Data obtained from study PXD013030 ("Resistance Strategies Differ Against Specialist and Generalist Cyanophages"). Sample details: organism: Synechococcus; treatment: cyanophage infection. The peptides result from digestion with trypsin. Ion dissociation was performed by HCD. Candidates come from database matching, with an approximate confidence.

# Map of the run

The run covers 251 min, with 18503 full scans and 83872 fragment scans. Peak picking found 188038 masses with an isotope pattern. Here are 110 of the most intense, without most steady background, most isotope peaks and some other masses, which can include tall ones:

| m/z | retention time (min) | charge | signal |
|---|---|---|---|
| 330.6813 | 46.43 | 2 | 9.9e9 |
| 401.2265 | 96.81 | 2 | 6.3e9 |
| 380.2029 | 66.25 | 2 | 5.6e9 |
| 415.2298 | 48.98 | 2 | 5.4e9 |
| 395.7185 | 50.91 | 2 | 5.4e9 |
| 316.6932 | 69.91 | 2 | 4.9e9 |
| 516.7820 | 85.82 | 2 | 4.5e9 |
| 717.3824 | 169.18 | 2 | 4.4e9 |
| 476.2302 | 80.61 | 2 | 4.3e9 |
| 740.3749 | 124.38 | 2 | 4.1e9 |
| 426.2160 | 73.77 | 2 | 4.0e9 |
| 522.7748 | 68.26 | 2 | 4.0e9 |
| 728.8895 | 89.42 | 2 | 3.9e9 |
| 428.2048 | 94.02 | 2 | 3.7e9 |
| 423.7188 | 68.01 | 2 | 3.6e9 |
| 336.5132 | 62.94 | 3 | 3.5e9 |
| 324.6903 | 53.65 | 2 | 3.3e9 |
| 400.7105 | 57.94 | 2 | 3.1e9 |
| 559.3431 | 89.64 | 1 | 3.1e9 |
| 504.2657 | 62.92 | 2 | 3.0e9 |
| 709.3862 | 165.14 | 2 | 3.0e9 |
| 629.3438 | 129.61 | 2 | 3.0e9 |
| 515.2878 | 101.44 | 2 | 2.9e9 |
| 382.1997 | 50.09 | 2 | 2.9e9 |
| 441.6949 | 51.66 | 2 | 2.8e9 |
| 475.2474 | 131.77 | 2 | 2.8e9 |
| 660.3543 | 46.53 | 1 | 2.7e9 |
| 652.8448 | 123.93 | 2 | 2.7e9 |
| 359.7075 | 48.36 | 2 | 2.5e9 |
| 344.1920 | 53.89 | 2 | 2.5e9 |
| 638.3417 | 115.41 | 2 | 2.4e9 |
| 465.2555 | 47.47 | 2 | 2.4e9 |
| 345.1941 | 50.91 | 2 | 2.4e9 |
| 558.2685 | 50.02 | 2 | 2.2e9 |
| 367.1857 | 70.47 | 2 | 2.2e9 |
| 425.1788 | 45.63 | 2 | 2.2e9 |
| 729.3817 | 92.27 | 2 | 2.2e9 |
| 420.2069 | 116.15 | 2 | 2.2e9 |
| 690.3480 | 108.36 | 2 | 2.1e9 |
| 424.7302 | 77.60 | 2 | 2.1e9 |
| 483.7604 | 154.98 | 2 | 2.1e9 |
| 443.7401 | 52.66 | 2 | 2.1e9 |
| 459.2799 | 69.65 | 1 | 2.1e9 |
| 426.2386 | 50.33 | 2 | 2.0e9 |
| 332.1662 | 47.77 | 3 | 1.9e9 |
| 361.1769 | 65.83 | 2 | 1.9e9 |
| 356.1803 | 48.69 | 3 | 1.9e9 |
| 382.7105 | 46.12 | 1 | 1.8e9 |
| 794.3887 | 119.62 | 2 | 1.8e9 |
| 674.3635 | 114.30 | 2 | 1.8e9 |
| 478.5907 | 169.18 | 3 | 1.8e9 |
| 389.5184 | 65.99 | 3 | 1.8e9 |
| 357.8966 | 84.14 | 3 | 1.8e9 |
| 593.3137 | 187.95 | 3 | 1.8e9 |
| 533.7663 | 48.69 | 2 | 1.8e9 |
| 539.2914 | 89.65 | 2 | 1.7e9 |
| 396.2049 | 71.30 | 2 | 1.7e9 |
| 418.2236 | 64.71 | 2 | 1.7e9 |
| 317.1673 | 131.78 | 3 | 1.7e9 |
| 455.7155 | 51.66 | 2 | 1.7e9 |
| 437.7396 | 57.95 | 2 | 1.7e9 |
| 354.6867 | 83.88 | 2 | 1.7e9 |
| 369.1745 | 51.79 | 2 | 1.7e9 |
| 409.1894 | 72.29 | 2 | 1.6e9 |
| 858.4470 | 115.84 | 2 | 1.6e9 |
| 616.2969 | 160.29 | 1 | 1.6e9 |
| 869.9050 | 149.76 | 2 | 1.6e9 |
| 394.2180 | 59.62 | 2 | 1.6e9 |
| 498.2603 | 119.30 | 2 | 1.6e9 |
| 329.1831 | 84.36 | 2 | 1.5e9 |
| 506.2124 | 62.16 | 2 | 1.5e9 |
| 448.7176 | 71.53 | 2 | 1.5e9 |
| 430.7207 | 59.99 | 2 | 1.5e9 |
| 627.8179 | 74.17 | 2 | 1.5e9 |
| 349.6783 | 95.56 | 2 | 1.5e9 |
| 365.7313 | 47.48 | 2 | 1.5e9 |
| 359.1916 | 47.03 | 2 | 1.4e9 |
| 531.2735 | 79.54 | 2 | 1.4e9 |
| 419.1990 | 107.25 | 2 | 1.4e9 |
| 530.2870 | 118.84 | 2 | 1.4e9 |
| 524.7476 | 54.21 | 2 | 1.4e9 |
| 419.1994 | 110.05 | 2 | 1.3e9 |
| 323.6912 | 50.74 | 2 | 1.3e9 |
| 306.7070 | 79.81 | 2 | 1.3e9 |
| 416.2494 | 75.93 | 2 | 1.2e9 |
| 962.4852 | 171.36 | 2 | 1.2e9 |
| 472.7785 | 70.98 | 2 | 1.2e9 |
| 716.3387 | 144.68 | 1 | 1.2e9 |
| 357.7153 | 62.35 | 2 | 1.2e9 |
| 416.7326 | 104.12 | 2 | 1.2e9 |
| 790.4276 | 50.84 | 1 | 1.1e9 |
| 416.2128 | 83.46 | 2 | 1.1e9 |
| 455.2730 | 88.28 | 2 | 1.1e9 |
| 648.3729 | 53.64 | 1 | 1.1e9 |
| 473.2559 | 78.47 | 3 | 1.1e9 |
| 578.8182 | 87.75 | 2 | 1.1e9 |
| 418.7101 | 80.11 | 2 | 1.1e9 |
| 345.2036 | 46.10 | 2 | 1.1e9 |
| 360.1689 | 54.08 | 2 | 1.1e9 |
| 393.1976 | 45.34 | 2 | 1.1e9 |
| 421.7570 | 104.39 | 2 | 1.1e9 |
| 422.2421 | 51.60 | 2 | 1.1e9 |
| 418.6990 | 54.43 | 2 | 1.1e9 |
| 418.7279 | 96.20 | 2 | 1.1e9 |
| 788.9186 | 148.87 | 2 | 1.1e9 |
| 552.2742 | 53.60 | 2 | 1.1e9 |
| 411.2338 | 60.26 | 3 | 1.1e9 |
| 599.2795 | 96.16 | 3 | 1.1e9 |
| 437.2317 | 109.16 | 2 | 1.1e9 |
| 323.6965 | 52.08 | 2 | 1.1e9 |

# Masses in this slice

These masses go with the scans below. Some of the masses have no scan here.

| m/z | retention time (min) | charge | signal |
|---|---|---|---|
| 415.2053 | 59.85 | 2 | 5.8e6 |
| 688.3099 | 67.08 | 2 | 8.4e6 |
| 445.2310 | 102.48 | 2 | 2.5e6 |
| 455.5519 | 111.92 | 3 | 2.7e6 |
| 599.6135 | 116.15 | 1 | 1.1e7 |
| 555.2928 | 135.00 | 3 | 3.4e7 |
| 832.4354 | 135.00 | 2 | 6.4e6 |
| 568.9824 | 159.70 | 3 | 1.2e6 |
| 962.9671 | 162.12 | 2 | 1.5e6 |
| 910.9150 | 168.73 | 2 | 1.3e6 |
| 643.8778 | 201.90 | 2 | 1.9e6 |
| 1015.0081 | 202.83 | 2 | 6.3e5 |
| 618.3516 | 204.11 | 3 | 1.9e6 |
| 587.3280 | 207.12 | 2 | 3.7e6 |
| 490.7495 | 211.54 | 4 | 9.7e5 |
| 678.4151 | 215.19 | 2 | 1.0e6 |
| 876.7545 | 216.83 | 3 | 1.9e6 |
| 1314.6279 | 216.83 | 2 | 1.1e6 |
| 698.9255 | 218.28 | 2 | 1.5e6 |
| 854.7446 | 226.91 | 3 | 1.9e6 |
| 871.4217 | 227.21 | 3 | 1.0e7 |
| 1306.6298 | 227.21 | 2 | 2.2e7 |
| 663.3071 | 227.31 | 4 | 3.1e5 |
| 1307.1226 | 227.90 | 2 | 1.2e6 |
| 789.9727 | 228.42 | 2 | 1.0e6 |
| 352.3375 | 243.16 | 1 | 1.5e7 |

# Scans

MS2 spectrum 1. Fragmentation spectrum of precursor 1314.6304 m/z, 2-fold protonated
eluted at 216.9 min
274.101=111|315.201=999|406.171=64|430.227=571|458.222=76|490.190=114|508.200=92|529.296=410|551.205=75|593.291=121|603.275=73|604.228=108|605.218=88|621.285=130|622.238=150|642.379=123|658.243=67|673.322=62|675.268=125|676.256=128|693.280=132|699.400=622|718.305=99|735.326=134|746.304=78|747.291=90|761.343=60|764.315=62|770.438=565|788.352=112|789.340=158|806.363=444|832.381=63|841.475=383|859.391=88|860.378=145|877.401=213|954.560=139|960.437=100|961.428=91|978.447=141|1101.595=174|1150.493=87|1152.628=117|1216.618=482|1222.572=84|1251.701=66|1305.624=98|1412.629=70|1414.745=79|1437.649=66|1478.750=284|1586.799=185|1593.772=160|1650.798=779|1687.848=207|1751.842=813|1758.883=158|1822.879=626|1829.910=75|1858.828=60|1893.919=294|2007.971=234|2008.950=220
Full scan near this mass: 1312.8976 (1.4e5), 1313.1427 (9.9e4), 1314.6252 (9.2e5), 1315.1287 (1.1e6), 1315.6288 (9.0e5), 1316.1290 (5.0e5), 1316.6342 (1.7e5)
Possible peptides:
1) AISEGYNAATGDYVDM[Oxidation]LAAGIVDPAK (confidence 99%)
Marked peaks:
ion	m/z
y3	315.201
y4	430.227
y5	529.296
y6	642.379
y7	699.400
y8	770.438
y9	841.475
y10	954.560
y11	1101.595
y12	1216.618
y14	1478.750
y15	1593.772
y16	1650.798
y17	1751.842
y18	1822.879
y19	1893.919
y20	2007.971
y24 2+	1222.572
b5	458.222
b6	621.285
b7	735.326
b8	806.363
b9	877.401
b10	978.447
b12	1150.493
b14	1412.629
y12-CH4SO	1152.628
y14-CH4SO	1414.745
y16-CH4SO	1586.799
y17-CH4SO	1687.848
y18-CH4SO	1758.883
y19-CH4SO	1829.910
b6-H2O	603.275
b7-NH3	718.305
b8-H2O	788.352
b8-NH3	789.340
b9-H2O	859.391
b9-NH3	860.378
b10-H2O	960.437
b10-NH3	961.428
a6	593.291
prec-H2O 2+	1305.624
int. SEG	274.101
int. GYNA	406.171

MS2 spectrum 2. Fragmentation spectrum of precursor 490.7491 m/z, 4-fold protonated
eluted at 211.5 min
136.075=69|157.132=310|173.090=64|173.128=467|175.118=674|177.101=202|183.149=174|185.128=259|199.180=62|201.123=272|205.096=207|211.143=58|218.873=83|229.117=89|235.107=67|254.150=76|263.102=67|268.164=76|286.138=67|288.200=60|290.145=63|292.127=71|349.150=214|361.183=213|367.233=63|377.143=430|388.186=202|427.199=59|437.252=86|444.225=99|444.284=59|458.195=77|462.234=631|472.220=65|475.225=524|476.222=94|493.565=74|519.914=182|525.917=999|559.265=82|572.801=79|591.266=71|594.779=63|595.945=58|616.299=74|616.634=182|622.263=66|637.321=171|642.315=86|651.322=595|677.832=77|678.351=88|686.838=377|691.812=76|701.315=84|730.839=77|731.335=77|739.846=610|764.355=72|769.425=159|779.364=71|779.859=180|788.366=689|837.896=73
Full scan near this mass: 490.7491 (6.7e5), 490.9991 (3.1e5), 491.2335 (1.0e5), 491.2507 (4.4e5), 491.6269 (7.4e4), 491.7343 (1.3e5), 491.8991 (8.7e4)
Possible peptides:
1) IATVPPSLNGALEALNADR, carrying a calcium ion in place of two protons (+37.947 Da) at an undetermined site (confidence 90%)
Marked peaks:
ion	m/z
y1	175.118
y2	290.145
y3	361.183
y4	475.225
y11 2+	591.266
y14 2+	739.846
y15 2+	788.366
b2	185.128
y4-NH3	458.195
y6-NH3	642.315
y14-H2O 2+	730.839
y14-NH3 2+	731.335
y15-H2O 2+	779.364
y15-NH3 2+	779.859
b3-H2O	268.164
b4-H2O	367.233
a2	157.132

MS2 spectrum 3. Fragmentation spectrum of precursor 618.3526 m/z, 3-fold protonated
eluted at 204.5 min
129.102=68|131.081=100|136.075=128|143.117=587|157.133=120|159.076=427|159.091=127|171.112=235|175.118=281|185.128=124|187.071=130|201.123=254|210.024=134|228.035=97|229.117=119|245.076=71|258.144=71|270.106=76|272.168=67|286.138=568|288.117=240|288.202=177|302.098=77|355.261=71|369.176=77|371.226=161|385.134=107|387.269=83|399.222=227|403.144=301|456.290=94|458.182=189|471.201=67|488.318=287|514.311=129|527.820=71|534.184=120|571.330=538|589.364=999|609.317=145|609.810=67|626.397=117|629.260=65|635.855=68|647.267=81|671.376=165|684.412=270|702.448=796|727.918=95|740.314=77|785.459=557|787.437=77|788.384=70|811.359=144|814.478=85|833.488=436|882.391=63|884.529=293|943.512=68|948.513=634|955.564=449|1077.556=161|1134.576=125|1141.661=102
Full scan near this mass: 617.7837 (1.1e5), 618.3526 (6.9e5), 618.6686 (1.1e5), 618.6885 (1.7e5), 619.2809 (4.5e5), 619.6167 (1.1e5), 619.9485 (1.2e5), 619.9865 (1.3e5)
Possible peptides:
1) GIDILAESVAVTLGPK[Carbamidomethyl]GR (confidence 70%)
2) none of these (confidence 30%)
Marked peaks:
ion	m/z
y1	175.118
y4	514.311
y5	571.330
y6	684.412
y7	785.459
y8	884.529
y9	955.564
y10 2+	527.820
y11	1141.661
y12 2+	635.855
y13 2+	671.376
y14 2+	727.918
b2	171.112
b3	286.138
b4	399.222
a2	143.117
a3	258.144
a4	371.226
int. AES-H2O	270.106
int. AES	288.117

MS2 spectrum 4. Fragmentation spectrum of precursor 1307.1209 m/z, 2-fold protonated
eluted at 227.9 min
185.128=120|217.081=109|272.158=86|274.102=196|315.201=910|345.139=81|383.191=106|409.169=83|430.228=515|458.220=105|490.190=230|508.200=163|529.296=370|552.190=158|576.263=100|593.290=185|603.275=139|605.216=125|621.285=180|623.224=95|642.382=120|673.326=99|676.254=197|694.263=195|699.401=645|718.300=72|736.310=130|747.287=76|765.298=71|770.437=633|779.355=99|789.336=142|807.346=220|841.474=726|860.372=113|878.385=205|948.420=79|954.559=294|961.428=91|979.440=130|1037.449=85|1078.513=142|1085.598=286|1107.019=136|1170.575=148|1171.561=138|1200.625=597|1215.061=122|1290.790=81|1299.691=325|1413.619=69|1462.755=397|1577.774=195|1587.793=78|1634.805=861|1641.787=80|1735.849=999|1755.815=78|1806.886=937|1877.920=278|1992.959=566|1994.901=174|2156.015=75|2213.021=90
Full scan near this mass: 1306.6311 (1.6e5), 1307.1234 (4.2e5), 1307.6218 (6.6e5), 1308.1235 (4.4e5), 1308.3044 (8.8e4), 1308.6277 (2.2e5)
Relative to scan 1, this peptide measures about 15.02 Da lighter. Shared peaks include scan 1's y3, y4, y5, y6, y7, y8, y9 and y10. Shifted by that mass, divided by the ion's charge: that scan's y20 to 1992.959, y24 2+ to 1215.061.
Possible peptides:
1) AISEGYN[Deamidated]AATGDYVDMLAAGIVDPAK (confidence 99%)
Marked peaks:
ion	m/z
y3	315.201
y4	430.228
y5	529.296
y6	642.382
y7	699.401
y8	770.437
y9	841.474
y10	954.559
y11	1085.598
y12	1200.625
y13	1299.691
y14	1462.755
y15	1577.774
y16	1634.805
y17	1735.849
y18	1806.886
y19	1877.920
y20	1992.959
y21	2156.015
y21 2+	1078.513
y22	2213.021
y22 2+	1107.019
y24 2+	1215.061
b2	185.128
b3	272.158
b5	458.220
b6	621.285
b7	736.310
b8	807.346
b9	878.385
b10	979.440
b14	1413.619
b4-H2O	383.191
b6-H2O	603.275
b7-H2O	718.300
b8-H2O	789.336
b9-H2O	860.372
b10-H2O	961.428
a6	593.290
a8	779.355
int. SE	217.081
int. SEG	274.102
int. ATGD	345.139

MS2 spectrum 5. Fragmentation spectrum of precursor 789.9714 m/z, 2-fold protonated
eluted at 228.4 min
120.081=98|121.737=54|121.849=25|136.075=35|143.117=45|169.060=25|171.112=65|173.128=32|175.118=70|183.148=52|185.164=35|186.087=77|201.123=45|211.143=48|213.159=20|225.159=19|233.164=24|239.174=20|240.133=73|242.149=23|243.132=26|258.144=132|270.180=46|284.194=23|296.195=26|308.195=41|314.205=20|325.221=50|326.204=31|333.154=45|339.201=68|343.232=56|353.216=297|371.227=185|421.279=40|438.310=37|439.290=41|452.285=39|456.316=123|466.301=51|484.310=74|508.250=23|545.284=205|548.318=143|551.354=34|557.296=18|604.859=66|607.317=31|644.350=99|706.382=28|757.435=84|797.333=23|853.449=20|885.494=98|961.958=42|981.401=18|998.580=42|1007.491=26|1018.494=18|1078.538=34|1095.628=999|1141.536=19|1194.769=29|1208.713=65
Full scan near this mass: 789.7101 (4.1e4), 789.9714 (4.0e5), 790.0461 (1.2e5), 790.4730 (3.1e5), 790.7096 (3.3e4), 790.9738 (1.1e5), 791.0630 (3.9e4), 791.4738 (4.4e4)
Possible peptides:
1) GLSLLPIQIVPLC[Carbamidomethyl]R (confidence 99%)
Marked peaks:
ion	m/z
y1	175.118
y4	545.284
y5	644.350
y6	757.435
y7	885.494
y8	998.580
y9	1095.628
y9 2+	548.318
y10	1208.713
y10 2+	604.859
b2	171.112
b3	258.144
b4	371.227
b5	484.310
b3-H2O	240.133
b4-H2O	353.216
b5-H2O	466.301
a2	143.117
a4	343.232
a5	456.316
int. LS-CO	173.128
int. LP-CO	183.148
int. IV-CO	185.164
int. LS	201.123
int. LP	211.143
int. IV	213.159
int. IQ	242.149
int. LSL-H2O	296.195
int. LSL	314.205
int. PIQ	339.201
int. LPIQ	452.285
int. PIQIV	551.354

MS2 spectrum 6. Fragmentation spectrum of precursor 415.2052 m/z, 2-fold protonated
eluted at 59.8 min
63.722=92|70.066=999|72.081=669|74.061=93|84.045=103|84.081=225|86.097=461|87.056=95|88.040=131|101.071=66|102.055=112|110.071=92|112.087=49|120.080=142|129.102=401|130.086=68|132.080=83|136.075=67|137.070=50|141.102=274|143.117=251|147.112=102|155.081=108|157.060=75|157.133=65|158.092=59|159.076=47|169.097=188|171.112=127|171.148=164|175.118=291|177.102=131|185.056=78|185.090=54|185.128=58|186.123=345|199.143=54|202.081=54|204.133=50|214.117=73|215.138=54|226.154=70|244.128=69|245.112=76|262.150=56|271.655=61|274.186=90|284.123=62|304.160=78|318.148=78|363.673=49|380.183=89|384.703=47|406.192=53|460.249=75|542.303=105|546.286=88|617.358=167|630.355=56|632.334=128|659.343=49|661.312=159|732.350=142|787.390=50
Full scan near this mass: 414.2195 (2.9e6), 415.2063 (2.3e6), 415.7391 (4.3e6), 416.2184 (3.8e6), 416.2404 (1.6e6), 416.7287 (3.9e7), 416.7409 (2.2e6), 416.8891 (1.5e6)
Possible peptides:
1) PADLEER (confidence 95%)
Marked peaks:
ion	m/z
y1	175.118
y2	304.160
y4	546.286
y5	661.312
y6	732.350
b2	169.097
b3	284.123
y1-NH3	158.092
a2	141.102
P immonium	70.066
E-H2O immonium	84.045
L/I immonium	86.097
D immonium	88.040
E immonium	102.055
R-NH3 immonium	112.087

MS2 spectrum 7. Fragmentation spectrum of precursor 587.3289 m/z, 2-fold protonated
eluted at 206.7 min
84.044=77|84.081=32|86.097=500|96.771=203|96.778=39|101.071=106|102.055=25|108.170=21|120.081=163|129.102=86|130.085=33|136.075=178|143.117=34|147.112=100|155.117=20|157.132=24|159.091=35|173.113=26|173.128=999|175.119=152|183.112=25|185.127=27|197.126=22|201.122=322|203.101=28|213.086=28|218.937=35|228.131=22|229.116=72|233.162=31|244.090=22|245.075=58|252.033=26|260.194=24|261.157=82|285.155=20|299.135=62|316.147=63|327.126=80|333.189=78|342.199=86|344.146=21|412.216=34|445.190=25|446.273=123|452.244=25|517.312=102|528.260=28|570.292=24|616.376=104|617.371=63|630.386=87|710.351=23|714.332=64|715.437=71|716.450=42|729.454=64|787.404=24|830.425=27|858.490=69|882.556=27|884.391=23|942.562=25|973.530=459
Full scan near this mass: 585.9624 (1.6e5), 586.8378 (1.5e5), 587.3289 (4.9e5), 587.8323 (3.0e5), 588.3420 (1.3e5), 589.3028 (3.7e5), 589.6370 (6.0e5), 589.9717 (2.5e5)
Possible peptides:
1) TVDEVLAWIK (confidence 99%)
Marked peaks:
ion	m/z
y1	147.112
y2	260.194
y3	446.273
y4	517.312
y5	630.386
y6	729.454
y7	858.490
y8	973.530
b2	201.122
b3	316.147
b4	445.190
y1-H2O	129.102
y1-NH3	130.085
b2-H2O	183.112
a2	173.128
int. LA-CO	157.132
int. LA	185.127
int. EV	229.116
int. DE	245.075
int. EVL	342.199
int. VDE	344.146
E-H2O immonium	84.044
K-NH3 immonium	84.081
L/I immonium	86.097
E immonium	102.055
W immonium	159.091

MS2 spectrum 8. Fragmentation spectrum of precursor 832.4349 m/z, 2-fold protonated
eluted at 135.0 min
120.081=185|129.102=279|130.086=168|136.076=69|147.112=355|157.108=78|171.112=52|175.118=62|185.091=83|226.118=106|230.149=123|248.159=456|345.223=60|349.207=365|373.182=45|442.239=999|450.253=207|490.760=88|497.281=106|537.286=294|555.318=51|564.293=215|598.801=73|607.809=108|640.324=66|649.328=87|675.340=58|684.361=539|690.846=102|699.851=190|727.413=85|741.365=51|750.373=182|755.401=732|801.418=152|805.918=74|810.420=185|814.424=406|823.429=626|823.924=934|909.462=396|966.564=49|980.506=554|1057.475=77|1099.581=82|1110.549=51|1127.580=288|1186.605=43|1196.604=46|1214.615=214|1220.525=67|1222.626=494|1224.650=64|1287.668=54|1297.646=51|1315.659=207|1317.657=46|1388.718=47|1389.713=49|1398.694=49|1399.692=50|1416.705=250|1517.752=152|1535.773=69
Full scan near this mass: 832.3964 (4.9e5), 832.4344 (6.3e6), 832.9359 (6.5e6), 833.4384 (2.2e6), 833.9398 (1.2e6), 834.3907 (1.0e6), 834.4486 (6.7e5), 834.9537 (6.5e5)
Possible peptides:
1) RLGDLEAPQFSTTTK (confidence 99%)
Marked peaks:
ion	m/z
y1	147.112
y2	248.159
y3	349.207
y4	450.253
y5	537.286
y8	909.462
y11	1222.626
b4	442.239
b5	555.318
b6	684.361
b7	755.401
b9	980.506
b9 2+	490.760
b10	1127.580
b10 2+	564.293
b11	1214.615
b11 2+	607.809
b12	1315.659
b13	1416.705
b14	1517.752
y1-H2O	129.102
y1-NH3	130.086
y2-H2O	230.149
b10-NH3	1110.549
b11-H2O	1196.604
b11-H2O 2+	598.801
b12-H2O	1297.646
b12-H2O 2+	649.328
b13-H2O	1398.694
b13-H2O 2+	699.851
b14-H2O 2+	750.373
a10	1099.581
a12	1287.668
a13	1388.718
prec-H2O 2+	823.429
prec-NH3 2+	823.924
int. LG	171.112
int. PQ	226.118
F immonium	120.081
a13 isotope	1389.713
b13-H2O isotope	1399.692

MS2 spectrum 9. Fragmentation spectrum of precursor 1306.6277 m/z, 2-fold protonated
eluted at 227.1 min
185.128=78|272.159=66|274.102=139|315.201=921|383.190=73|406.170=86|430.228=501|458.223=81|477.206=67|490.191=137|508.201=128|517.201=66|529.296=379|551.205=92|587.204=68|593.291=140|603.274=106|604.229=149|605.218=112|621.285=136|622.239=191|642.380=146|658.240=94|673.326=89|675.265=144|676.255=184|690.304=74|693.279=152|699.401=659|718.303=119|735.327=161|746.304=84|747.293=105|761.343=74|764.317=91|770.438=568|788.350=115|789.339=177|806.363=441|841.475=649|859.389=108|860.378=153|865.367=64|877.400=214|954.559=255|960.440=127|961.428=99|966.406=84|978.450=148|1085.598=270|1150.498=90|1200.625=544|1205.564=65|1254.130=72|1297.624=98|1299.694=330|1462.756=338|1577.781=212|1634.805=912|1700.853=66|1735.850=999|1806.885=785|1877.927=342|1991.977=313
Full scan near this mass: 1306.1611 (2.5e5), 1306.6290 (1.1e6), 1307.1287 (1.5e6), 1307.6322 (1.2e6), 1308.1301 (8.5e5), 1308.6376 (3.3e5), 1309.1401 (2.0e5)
Against scan 4, the neutral mass is about 0.99 Da lighter. Recurring here: that scan's y12, y13, y14, y15, y16, y17, y18 and y19. Moved by the same mass: that scan's b7 to 735.327, b8 to 806.363, b9 to 877.400, b10 to 978.450, y20 to 1991.977.
Possible peptides:
1) AISEGYNAATGDYVDMLAAGIVDPAK (confidence 99%)
Marked peaks:
ion	m/z
y3	315.201
y4	430.228
y5	529.296
y6	642.380
y7	699.401
y8	770.438
y9	841.475
y10	954.559
y11	1085.598
y12	1200.625
y13	1299.694
y14	1462.756
y15	1577.781
y16	1634.805
y17	1735.850
y18	1806.885
y19	1877.927
y20	1991.977
b2	185.128
b3	272.159
b5	458.223
b6	621.285
b7	735.327
b8	806.363
b9	877.400
b10	978.450
b12	1150.498
y24-H2O 2+	1205.564
b4-H2O	383.190
b6-H2O	603.274
b7-NH3	718.303
b8-H2O	788.350
b8-NH3	789.339
b9-H2O	859.389
b9-NH3	860.378
b10-H2O	960.440
b10-NH3	961.428
a6	593.291
prec-H2O 2+	1297.624
int. SEG	274.102
int. GYNA	406.170

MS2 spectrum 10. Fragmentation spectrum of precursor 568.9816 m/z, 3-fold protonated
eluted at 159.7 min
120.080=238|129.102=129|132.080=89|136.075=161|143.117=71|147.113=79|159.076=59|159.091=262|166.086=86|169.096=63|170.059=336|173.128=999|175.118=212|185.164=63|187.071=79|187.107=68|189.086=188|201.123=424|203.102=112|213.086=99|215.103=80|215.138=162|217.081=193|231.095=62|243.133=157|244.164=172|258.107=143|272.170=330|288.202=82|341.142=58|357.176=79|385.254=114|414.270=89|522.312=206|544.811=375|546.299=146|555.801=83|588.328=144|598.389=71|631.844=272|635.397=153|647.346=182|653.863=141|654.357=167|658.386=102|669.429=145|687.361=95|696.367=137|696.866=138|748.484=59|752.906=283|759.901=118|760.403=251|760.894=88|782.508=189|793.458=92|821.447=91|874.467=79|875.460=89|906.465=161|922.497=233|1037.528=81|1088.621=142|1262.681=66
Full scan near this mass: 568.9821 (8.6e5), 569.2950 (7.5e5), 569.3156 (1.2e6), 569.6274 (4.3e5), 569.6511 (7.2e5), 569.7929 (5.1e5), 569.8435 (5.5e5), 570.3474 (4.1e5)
Possible peptides:
1) TVLESSPDQIIHIPR (confidence 99%)
Marked peaks:
ion	m/z
y1	175.118
y2	272.170
y3	385.254
y4	522.312
y5	635.397
y6	748.484
y9	1088.621
y9 2+	544.811
y10 2+	588.328
y11	1262.681
y11 2+	631.844
y12 2+	696.367
y13 2+	752.906
b2	201.123
y12-H2O 2+	687.361
a2	173.128
int. PDQ	341.142
int. DQI	357.176
y12 2+ isotope	696.866

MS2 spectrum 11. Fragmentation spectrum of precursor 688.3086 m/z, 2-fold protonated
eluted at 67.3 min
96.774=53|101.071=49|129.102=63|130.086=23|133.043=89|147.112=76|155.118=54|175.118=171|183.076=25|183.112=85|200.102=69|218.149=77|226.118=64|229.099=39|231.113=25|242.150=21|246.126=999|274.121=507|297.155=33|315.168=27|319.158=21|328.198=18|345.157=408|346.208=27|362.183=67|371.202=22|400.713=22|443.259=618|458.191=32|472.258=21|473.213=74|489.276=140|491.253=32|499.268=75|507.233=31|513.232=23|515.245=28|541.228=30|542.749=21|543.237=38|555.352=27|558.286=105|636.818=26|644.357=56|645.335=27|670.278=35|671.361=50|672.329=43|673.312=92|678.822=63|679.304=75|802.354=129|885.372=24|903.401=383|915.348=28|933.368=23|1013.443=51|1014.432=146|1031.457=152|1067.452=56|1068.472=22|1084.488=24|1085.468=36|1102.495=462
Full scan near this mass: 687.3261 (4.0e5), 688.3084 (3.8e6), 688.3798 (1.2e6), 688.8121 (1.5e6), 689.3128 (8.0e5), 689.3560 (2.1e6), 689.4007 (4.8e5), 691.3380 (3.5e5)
Possible peptides:
1) C[Carbamidomethyl]LAQTEDDPQAK (confidence 99%)
Marked peaks:
ion	m/z
y1	147.112
y2	218.149
y3	346.208
y4	443.259
y5	558.286
y6	673.312
y7	802.354
y8	903.401
y9	1031.457
y10	1102.495
b2	274.121
b3	345.157
b4	473.213
y1-H2O	129.102
y1-NH3	130.086
y3-H2O	328.198
y9-H2O	1013.443
y9-NH3	1014.432
y9-H2O 2+	507.233
y10-H2O	1084.488
y10-NH3	1085.468
y10-H2O 2+	542.749
y10-NH3 2+	543.237
b8-H2O	915.348
a1	133.043
a2	246.126
prec-H2O 2+	679.304
int. AQ	200.102
int. PQ	226.118
int. PQA	297.155
Q immonium	101.071

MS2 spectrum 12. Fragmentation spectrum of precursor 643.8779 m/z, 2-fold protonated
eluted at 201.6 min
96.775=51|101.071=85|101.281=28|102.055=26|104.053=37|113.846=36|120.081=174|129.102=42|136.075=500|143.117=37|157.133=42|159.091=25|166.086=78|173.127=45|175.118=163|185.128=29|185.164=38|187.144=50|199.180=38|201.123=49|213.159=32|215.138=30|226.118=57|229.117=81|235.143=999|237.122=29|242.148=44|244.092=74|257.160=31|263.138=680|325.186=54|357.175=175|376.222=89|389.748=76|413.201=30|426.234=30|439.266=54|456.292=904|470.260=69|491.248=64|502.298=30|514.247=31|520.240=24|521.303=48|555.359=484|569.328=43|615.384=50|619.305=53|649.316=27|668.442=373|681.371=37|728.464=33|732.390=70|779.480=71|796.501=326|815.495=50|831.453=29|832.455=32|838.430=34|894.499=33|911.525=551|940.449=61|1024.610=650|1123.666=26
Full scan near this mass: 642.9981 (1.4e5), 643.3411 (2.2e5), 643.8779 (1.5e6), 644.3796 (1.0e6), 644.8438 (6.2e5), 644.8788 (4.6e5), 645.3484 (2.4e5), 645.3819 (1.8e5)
Possible peptides:
1) YVLDQLVPALR (confidence 99%)
Marked peaks:
ion	m/z
y1	175.118
y4	456.292
y5	555.359
y6	668.442
y7	796.501
y8	911.525
y9	1024.610
b2	263.138
b3	376.222
b4	491.248
b5	619.305
b6	732.390
b7	831.453
y4-NH3	439.266
y7-NH3	779.480
y8-NH3	894.499
a2	235.143
int. AL-CO	157.133
int. AL	185.128
int. VL-CO	185.164
int. LD-CO	201.123
int. VL	213.159
int. LD	229.117
int. QL	242.148
int. DQ	244.092
int. LDQ	357.175
int. LDQL	470.260
Q immonium	101.071
Y immonium	136.075

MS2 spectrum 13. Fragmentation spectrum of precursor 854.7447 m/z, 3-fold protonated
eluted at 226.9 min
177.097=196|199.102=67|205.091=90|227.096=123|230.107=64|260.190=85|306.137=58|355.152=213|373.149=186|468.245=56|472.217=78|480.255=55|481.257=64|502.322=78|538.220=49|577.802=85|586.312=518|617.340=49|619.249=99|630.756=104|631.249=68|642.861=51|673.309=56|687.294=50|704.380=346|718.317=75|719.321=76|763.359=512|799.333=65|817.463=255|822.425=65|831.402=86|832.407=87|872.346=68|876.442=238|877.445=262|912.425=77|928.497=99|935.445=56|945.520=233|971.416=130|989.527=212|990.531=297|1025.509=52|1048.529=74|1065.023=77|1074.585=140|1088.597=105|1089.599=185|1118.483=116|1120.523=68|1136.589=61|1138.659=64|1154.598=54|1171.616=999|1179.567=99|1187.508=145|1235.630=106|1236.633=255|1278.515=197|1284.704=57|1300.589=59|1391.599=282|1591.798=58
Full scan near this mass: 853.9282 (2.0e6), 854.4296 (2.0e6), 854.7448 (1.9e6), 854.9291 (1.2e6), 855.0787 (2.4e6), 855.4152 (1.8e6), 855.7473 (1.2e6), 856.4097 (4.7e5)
Possible peptides:
1) GFTQDDAHVFC[Carbamidomethyl]LPEQISDEILK (confidence 99%)
Marked peaks:
ion	m/z
y4	502.322
y5	617.340
y6	704.380
y7	817.463
y8	945.520
y10	1171.616
y10 2+	586.312
y11	1284.704
y11 2+	642.861
y13	1591.798
y18 2+	1065.023
y20 2+	1179.567
b8	872.346
b9	971.416
b10	1118.483
b11	1278.515
b12	1391.599
y8-NH3	928.497
y10-NH3	1154.598
y10-NH3 2+	577.802
y19-NH3 2+	1120.523
b11-H2O 2+	630.756
b11-NH3 2+	631.249
b12-H2O 2+	687.294
int. LPEQ	468.245
Further peaks fit a co-eluting peptide: ADWVM[Oxidation]VLLPDEFQK (2+), giving b3 373.149, b4 472.217, b5 619.249, b6 718.317, y6 763.359, b7 831.402, y7 876.442, y8 989.527, y9 1088.597, y10 1235.630

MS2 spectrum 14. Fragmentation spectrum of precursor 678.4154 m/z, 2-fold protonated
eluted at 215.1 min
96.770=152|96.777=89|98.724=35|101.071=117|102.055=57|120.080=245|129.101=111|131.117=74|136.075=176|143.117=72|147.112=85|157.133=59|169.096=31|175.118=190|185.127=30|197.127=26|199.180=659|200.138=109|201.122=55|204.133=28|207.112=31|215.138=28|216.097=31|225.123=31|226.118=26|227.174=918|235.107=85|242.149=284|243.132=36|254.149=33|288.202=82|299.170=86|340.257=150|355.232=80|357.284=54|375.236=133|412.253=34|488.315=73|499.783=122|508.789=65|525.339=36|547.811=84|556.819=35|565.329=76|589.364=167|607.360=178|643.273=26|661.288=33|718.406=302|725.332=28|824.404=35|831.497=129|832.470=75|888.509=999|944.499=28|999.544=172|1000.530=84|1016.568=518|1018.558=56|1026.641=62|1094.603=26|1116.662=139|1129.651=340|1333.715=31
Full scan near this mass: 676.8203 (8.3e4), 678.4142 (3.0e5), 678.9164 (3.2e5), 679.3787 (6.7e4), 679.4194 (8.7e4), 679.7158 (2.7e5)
Possible peptides:
1) LLLQGLETLSLR (confidence 99%)
Marked peaks:
ion	m/z
y1	175.118
y2	288.202
y3	375.236
y4	488.315
y5	589.364
y6	718.406
y7	831.497
y8	888.509
y9	1016.568
y9 2+	508.789
y10	1129.651
y10 2+	565.329
b2	227.174
b3	340.257
b5	525.339
y9-NH3	999.544
y9-H2O 2+	499.783
y10-NH3 2+	556.819
a2	199.180
int. TL-H2O	197.127
int. LS	201.122
int. TL	215.138
int. LE-H2O	225.123
int. LQ	242.149
int. LE	243.132
int. LQG	299.170
int. LLQ	355.232
int. LLQG	412.253
Q immonium	101.071
E immonium	102.055

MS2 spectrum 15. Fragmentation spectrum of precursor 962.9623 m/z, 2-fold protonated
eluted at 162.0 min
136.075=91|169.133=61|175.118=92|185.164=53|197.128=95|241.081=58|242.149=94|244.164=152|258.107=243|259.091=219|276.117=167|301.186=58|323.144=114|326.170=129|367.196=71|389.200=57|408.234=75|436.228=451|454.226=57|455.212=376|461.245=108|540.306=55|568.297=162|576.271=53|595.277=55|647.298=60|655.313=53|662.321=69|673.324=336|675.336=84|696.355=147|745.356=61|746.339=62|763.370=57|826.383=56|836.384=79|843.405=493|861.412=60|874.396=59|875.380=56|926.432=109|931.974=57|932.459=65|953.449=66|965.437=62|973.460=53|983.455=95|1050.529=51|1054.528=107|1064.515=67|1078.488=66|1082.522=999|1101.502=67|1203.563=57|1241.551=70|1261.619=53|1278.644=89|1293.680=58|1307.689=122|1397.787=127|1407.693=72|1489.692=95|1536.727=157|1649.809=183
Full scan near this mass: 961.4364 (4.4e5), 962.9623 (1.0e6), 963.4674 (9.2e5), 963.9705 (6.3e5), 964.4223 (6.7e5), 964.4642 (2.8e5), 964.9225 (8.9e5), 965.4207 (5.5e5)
Possible peptides:
1) HGGAIPETYGVPVEEIQE (confidence 99%)
Marked peaks:
ion	m/z
y2	276.117
y3	389.200
y7	843.405
y13	1489.692
b4	323.144
b5	436.228
b7	662.321
b8	763.370
b9	926.432
b10	983.455
b11	1082.522
b13	1278.644
b14	1407.693
b15	1536.727
b16	1649.809
y2-H2O	258.107
y2-NH3	259.091
y7-NH3	826.383
b8-H2O	745.356
b10-H2O	965.437
b11-H2O	1064.515
a5	408.234
a11	1054.528
int. VP-CO	169.133
int. VP	197.128
int. IQ	242.149
int. PVE	326.170
int. PVEE	455.212
int. PVEEI	568.297
int. PETYGV	647.298
int. PVEEIQ	696.355
Y immonium	136.075

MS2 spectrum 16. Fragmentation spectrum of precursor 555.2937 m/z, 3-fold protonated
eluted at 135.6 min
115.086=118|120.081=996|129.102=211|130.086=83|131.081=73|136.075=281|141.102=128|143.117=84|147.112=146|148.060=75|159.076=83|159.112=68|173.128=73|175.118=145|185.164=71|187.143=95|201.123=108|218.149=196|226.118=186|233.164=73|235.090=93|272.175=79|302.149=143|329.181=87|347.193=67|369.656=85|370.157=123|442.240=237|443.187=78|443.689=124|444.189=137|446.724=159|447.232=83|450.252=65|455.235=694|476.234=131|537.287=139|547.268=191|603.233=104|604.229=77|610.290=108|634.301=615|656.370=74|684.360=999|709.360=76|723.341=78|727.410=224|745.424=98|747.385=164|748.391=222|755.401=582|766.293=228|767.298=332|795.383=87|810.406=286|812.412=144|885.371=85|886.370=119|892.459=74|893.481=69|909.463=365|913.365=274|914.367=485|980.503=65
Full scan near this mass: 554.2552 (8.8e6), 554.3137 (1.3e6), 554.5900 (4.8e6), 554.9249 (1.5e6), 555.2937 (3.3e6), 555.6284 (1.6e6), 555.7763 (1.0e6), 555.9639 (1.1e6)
Same neutral mass as scan 8, at another charge. The peaks in common include that scan's b4, b6, b7, b9, y1, y4, y5 and y8.
Possible peptides:
1) RLGDLEAPQFSTTTK (confidence 99%)
Marked peaks:
ion	m/z
y1	147.112
y4	450.252
y5	537.287
y7	812.412
y8	909.463
y8 2+	455.235
b4	442.240
b6	684.360
b7	755.401
b9	980.503
y1-H2O	129.102
y1-NH3	130.086
y7-NH3	795.383
y8-NH3 2+	446.724
a6	656.370
a7	727.410
int. PQ	226.118
F immonium	120.081

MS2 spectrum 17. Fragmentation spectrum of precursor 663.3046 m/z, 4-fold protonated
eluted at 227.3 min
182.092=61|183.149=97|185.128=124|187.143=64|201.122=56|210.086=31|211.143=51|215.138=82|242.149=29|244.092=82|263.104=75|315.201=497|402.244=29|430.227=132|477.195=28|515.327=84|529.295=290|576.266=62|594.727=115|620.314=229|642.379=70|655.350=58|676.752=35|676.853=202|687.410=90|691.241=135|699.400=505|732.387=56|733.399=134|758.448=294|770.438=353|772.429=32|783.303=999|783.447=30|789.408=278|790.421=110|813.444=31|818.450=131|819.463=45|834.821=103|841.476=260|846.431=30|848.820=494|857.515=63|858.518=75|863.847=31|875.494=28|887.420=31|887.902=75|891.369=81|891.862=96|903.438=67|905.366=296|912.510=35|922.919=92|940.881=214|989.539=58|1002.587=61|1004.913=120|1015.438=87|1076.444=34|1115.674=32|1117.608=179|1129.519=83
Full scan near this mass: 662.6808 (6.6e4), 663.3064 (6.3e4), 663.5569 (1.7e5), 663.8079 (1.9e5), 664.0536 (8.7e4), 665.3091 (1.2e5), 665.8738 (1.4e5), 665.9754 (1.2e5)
Possible peptides:
1) AISEGYNAATGDYVDMLAAGIVDPAK, carrying a calcium ion in place of two protons (+37.947 Da) at an undetermined site (confidence 40%)
2) none of these (confidence 60%)
Marked peaks:
ion	m/z
y3	315.201
y4	430.227
y5	529.295
y6	642.379
y7	699.400
y8	770.438
y9	841.476
y18 2+	922.919
b2	185.128
y2-NH3	201.122
int. AGI	242.149

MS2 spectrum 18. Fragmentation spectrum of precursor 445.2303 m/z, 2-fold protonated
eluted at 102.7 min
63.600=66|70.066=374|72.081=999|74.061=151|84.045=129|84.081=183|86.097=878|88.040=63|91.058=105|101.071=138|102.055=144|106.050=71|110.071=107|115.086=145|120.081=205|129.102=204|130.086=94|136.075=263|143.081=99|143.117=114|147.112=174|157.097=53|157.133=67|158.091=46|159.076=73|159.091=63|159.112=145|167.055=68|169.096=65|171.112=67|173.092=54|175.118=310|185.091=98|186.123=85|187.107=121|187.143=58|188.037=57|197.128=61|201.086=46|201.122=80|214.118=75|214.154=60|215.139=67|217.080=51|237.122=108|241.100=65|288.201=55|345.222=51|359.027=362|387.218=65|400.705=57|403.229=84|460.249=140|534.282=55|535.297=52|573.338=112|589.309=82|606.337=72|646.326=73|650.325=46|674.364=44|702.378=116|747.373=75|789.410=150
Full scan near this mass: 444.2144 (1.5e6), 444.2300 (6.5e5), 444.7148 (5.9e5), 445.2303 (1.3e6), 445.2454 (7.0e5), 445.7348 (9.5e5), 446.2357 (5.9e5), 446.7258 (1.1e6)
Possible peptides:
1) AATGWIDR (confidence 99%)
Marked peaks:
ion	m/z
y1	175.118
y3	403.229
y4	589.309
y5	646.326
y6	747.373
b2	143.081
y1-NH3	158.091
y7-H2O 2+	400.705
a2	115.086
T immonium	74.061
L/I immonium	86.097
D immonium	88.040
W immonium	159.091

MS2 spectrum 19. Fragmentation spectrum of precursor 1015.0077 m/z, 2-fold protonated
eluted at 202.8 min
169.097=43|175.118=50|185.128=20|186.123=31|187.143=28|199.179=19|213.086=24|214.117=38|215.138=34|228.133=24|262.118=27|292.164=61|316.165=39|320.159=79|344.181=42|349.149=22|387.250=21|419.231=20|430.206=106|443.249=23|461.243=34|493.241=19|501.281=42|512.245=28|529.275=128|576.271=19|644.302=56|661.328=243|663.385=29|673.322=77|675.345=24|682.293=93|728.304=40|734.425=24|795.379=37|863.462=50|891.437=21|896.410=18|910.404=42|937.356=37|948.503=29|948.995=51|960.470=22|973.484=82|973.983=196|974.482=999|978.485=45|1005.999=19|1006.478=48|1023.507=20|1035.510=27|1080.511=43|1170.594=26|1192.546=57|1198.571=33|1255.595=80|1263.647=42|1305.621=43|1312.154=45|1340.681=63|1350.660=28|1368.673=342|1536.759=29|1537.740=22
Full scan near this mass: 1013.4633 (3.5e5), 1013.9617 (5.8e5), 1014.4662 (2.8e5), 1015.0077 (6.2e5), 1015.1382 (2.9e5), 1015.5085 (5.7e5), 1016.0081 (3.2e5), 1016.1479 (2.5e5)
Possible peptides: not identified

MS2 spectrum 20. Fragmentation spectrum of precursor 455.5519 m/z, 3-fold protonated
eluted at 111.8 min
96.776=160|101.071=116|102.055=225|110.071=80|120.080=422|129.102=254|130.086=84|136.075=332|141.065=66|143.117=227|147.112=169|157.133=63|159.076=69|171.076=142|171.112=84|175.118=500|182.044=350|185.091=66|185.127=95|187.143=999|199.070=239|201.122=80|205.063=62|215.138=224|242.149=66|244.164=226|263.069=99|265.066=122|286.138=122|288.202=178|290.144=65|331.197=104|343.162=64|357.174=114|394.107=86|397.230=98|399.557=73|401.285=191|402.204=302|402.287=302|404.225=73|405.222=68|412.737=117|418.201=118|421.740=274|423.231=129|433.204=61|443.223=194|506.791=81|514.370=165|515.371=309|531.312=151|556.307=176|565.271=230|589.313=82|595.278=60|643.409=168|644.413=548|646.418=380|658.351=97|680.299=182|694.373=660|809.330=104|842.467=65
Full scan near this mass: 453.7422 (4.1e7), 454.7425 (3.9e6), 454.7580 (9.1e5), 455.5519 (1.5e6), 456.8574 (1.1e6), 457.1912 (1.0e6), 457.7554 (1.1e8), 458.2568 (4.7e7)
Possible peptides:
1) KAGDALEDFQDR (confidence 99%)
Marked peaks:
ion	m/z
y1	175.118
y2	290.144
y3	418.201
y4	565.271
y5	680.299
b5	443.223
b6	556.307
b3-H2O 2+	120.080
Q immonium	101.071
E immonium	102.055

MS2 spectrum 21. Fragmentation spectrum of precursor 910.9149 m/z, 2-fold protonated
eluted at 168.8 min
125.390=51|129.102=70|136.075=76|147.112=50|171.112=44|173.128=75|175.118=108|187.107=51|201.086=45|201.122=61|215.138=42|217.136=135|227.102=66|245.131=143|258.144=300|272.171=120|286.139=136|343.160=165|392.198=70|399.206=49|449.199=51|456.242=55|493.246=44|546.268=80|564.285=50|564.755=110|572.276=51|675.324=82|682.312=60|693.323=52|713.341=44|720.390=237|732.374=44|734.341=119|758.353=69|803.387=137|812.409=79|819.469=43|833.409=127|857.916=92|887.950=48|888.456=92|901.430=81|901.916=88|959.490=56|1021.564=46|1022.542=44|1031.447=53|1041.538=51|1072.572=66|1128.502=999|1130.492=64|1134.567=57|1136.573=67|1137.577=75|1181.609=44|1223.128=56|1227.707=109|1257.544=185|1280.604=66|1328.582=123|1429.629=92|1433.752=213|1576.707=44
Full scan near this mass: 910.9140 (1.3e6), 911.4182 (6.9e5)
Possible peptides:
1) MLFTAEPGSEWGNEPR (confidence 99%)
Marked peaks:
ion	m/z
y1	175.118
y2	272.171
y5	572.276
y6	758.353
y9	1031.447
y10	1128.502
y10 2+	564.755
y11	1257.544
y12	1328.582
y13	1429.629
y14	1576.707
b2	245.131
b3	392.198
b4	493.246
b5	564.285
b6	693.323
b5-H2O	546.268
a2	217.136
prec-H2O 2+	901.916
int. AE	201.086
int. EP	227.102
int. FTAE	449.199

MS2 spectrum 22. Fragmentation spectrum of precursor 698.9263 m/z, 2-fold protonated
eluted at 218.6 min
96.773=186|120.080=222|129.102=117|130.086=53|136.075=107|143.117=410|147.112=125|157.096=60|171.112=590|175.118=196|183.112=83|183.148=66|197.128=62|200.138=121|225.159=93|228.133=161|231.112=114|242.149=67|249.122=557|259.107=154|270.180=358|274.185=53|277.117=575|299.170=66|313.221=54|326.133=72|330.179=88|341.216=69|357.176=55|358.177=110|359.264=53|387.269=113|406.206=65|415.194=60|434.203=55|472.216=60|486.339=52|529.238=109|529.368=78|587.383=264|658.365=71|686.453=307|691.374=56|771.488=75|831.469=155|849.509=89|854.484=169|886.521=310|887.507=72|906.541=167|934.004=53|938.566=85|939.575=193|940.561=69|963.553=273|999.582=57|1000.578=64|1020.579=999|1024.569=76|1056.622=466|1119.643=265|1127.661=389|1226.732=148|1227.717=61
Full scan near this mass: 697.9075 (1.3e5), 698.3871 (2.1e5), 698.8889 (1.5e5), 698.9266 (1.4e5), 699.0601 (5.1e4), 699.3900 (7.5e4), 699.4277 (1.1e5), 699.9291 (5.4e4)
Possible peptides:
1) AVVAGLDELGLLVK (confidence 99%)
Marked peaks:
ion	m/z
y1	147.112
y3	359.264
y5	529.368
y7	771.488
y8	886.521
y10	1056.622
y11	1127.661
y12	1226.732
b2	171.112
b3	270.180
b4	341.216
y1-H2O	129.102
y1-NH3	130.086
a2	143.117
a4	313.221
int. VAG	228.133
int. AGL	242.149
int. AGLD	357.176
Further peaks fit a co-eluting peptide: EFVGGGYVTVLVR (2+), giving y1 175.118, y2 274.185, b2 277.117, y3 387.269, y4 486.339, y5 587.383, y6 686.453, y7 849.509, y8 906.541, y9 963.553, y10 1020.579, y11 1119.643

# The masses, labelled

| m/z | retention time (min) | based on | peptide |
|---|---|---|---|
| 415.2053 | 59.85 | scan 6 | PADLEER |
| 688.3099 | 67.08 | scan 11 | C[Carbamidomethyl]LAQTEDDPQAK |
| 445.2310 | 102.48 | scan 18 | AATGWIDR |
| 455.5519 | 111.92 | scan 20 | KAGDALEDFQDR |
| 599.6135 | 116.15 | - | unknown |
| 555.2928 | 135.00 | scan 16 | RLGDLEAPQFSTTTK |
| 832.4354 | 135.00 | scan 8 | RLGDLEAPQFSTTTK |
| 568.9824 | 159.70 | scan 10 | TVLESSPDQIIHIPR |
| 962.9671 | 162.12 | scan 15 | HGGAIPETYGVPVEEIQE |
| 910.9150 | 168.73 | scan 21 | MLFTAEPGSEWGNEPR |
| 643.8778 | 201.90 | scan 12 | YVLDQLVPALR |
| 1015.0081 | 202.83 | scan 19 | unknown |
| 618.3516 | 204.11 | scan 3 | GIDILAESVAVTLGPK[Carbamidomethyl]GR (uncertain) |
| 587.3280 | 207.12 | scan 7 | TVDEVLAWIK |
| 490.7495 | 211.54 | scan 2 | IATVPPSLNGALEALNADR with a calcium ion in place of two protons (+37.947 Da) (unlocalised) |
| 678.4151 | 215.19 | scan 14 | LLLQGLETLSLR |
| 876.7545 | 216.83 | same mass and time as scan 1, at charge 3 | AISEGYNAATGDYVDM[Oxidation]LAAGIVDPAK |
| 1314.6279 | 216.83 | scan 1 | AISEGYNAATGDYVDM[Oxidation]LAAGIVDPAK |
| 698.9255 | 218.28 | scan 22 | AVVAGLDELGLLVK |
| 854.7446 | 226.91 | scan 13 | GFTQDDAHVFC[Carbamidomethyl]LPEQISDEILK |
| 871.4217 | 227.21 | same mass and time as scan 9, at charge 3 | AISEGYNAATGDYVDMLAAGIVDPAK |
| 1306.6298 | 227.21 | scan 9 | AISEGYNAATGDYVDMLAAGIVDPAK |
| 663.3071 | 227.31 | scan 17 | AISEGYNAATGDYVDMLAAGIVDPAK with a calcium ion in place of two protons (+37.947 Da); the site is not settled (only a guess) |
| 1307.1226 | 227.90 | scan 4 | AISEGYN[Deamidated]AATGDYVDMLAAGIVDPAK |
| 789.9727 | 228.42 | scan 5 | GLSLLPIQIVPLC[Carbamidomethyl]R |
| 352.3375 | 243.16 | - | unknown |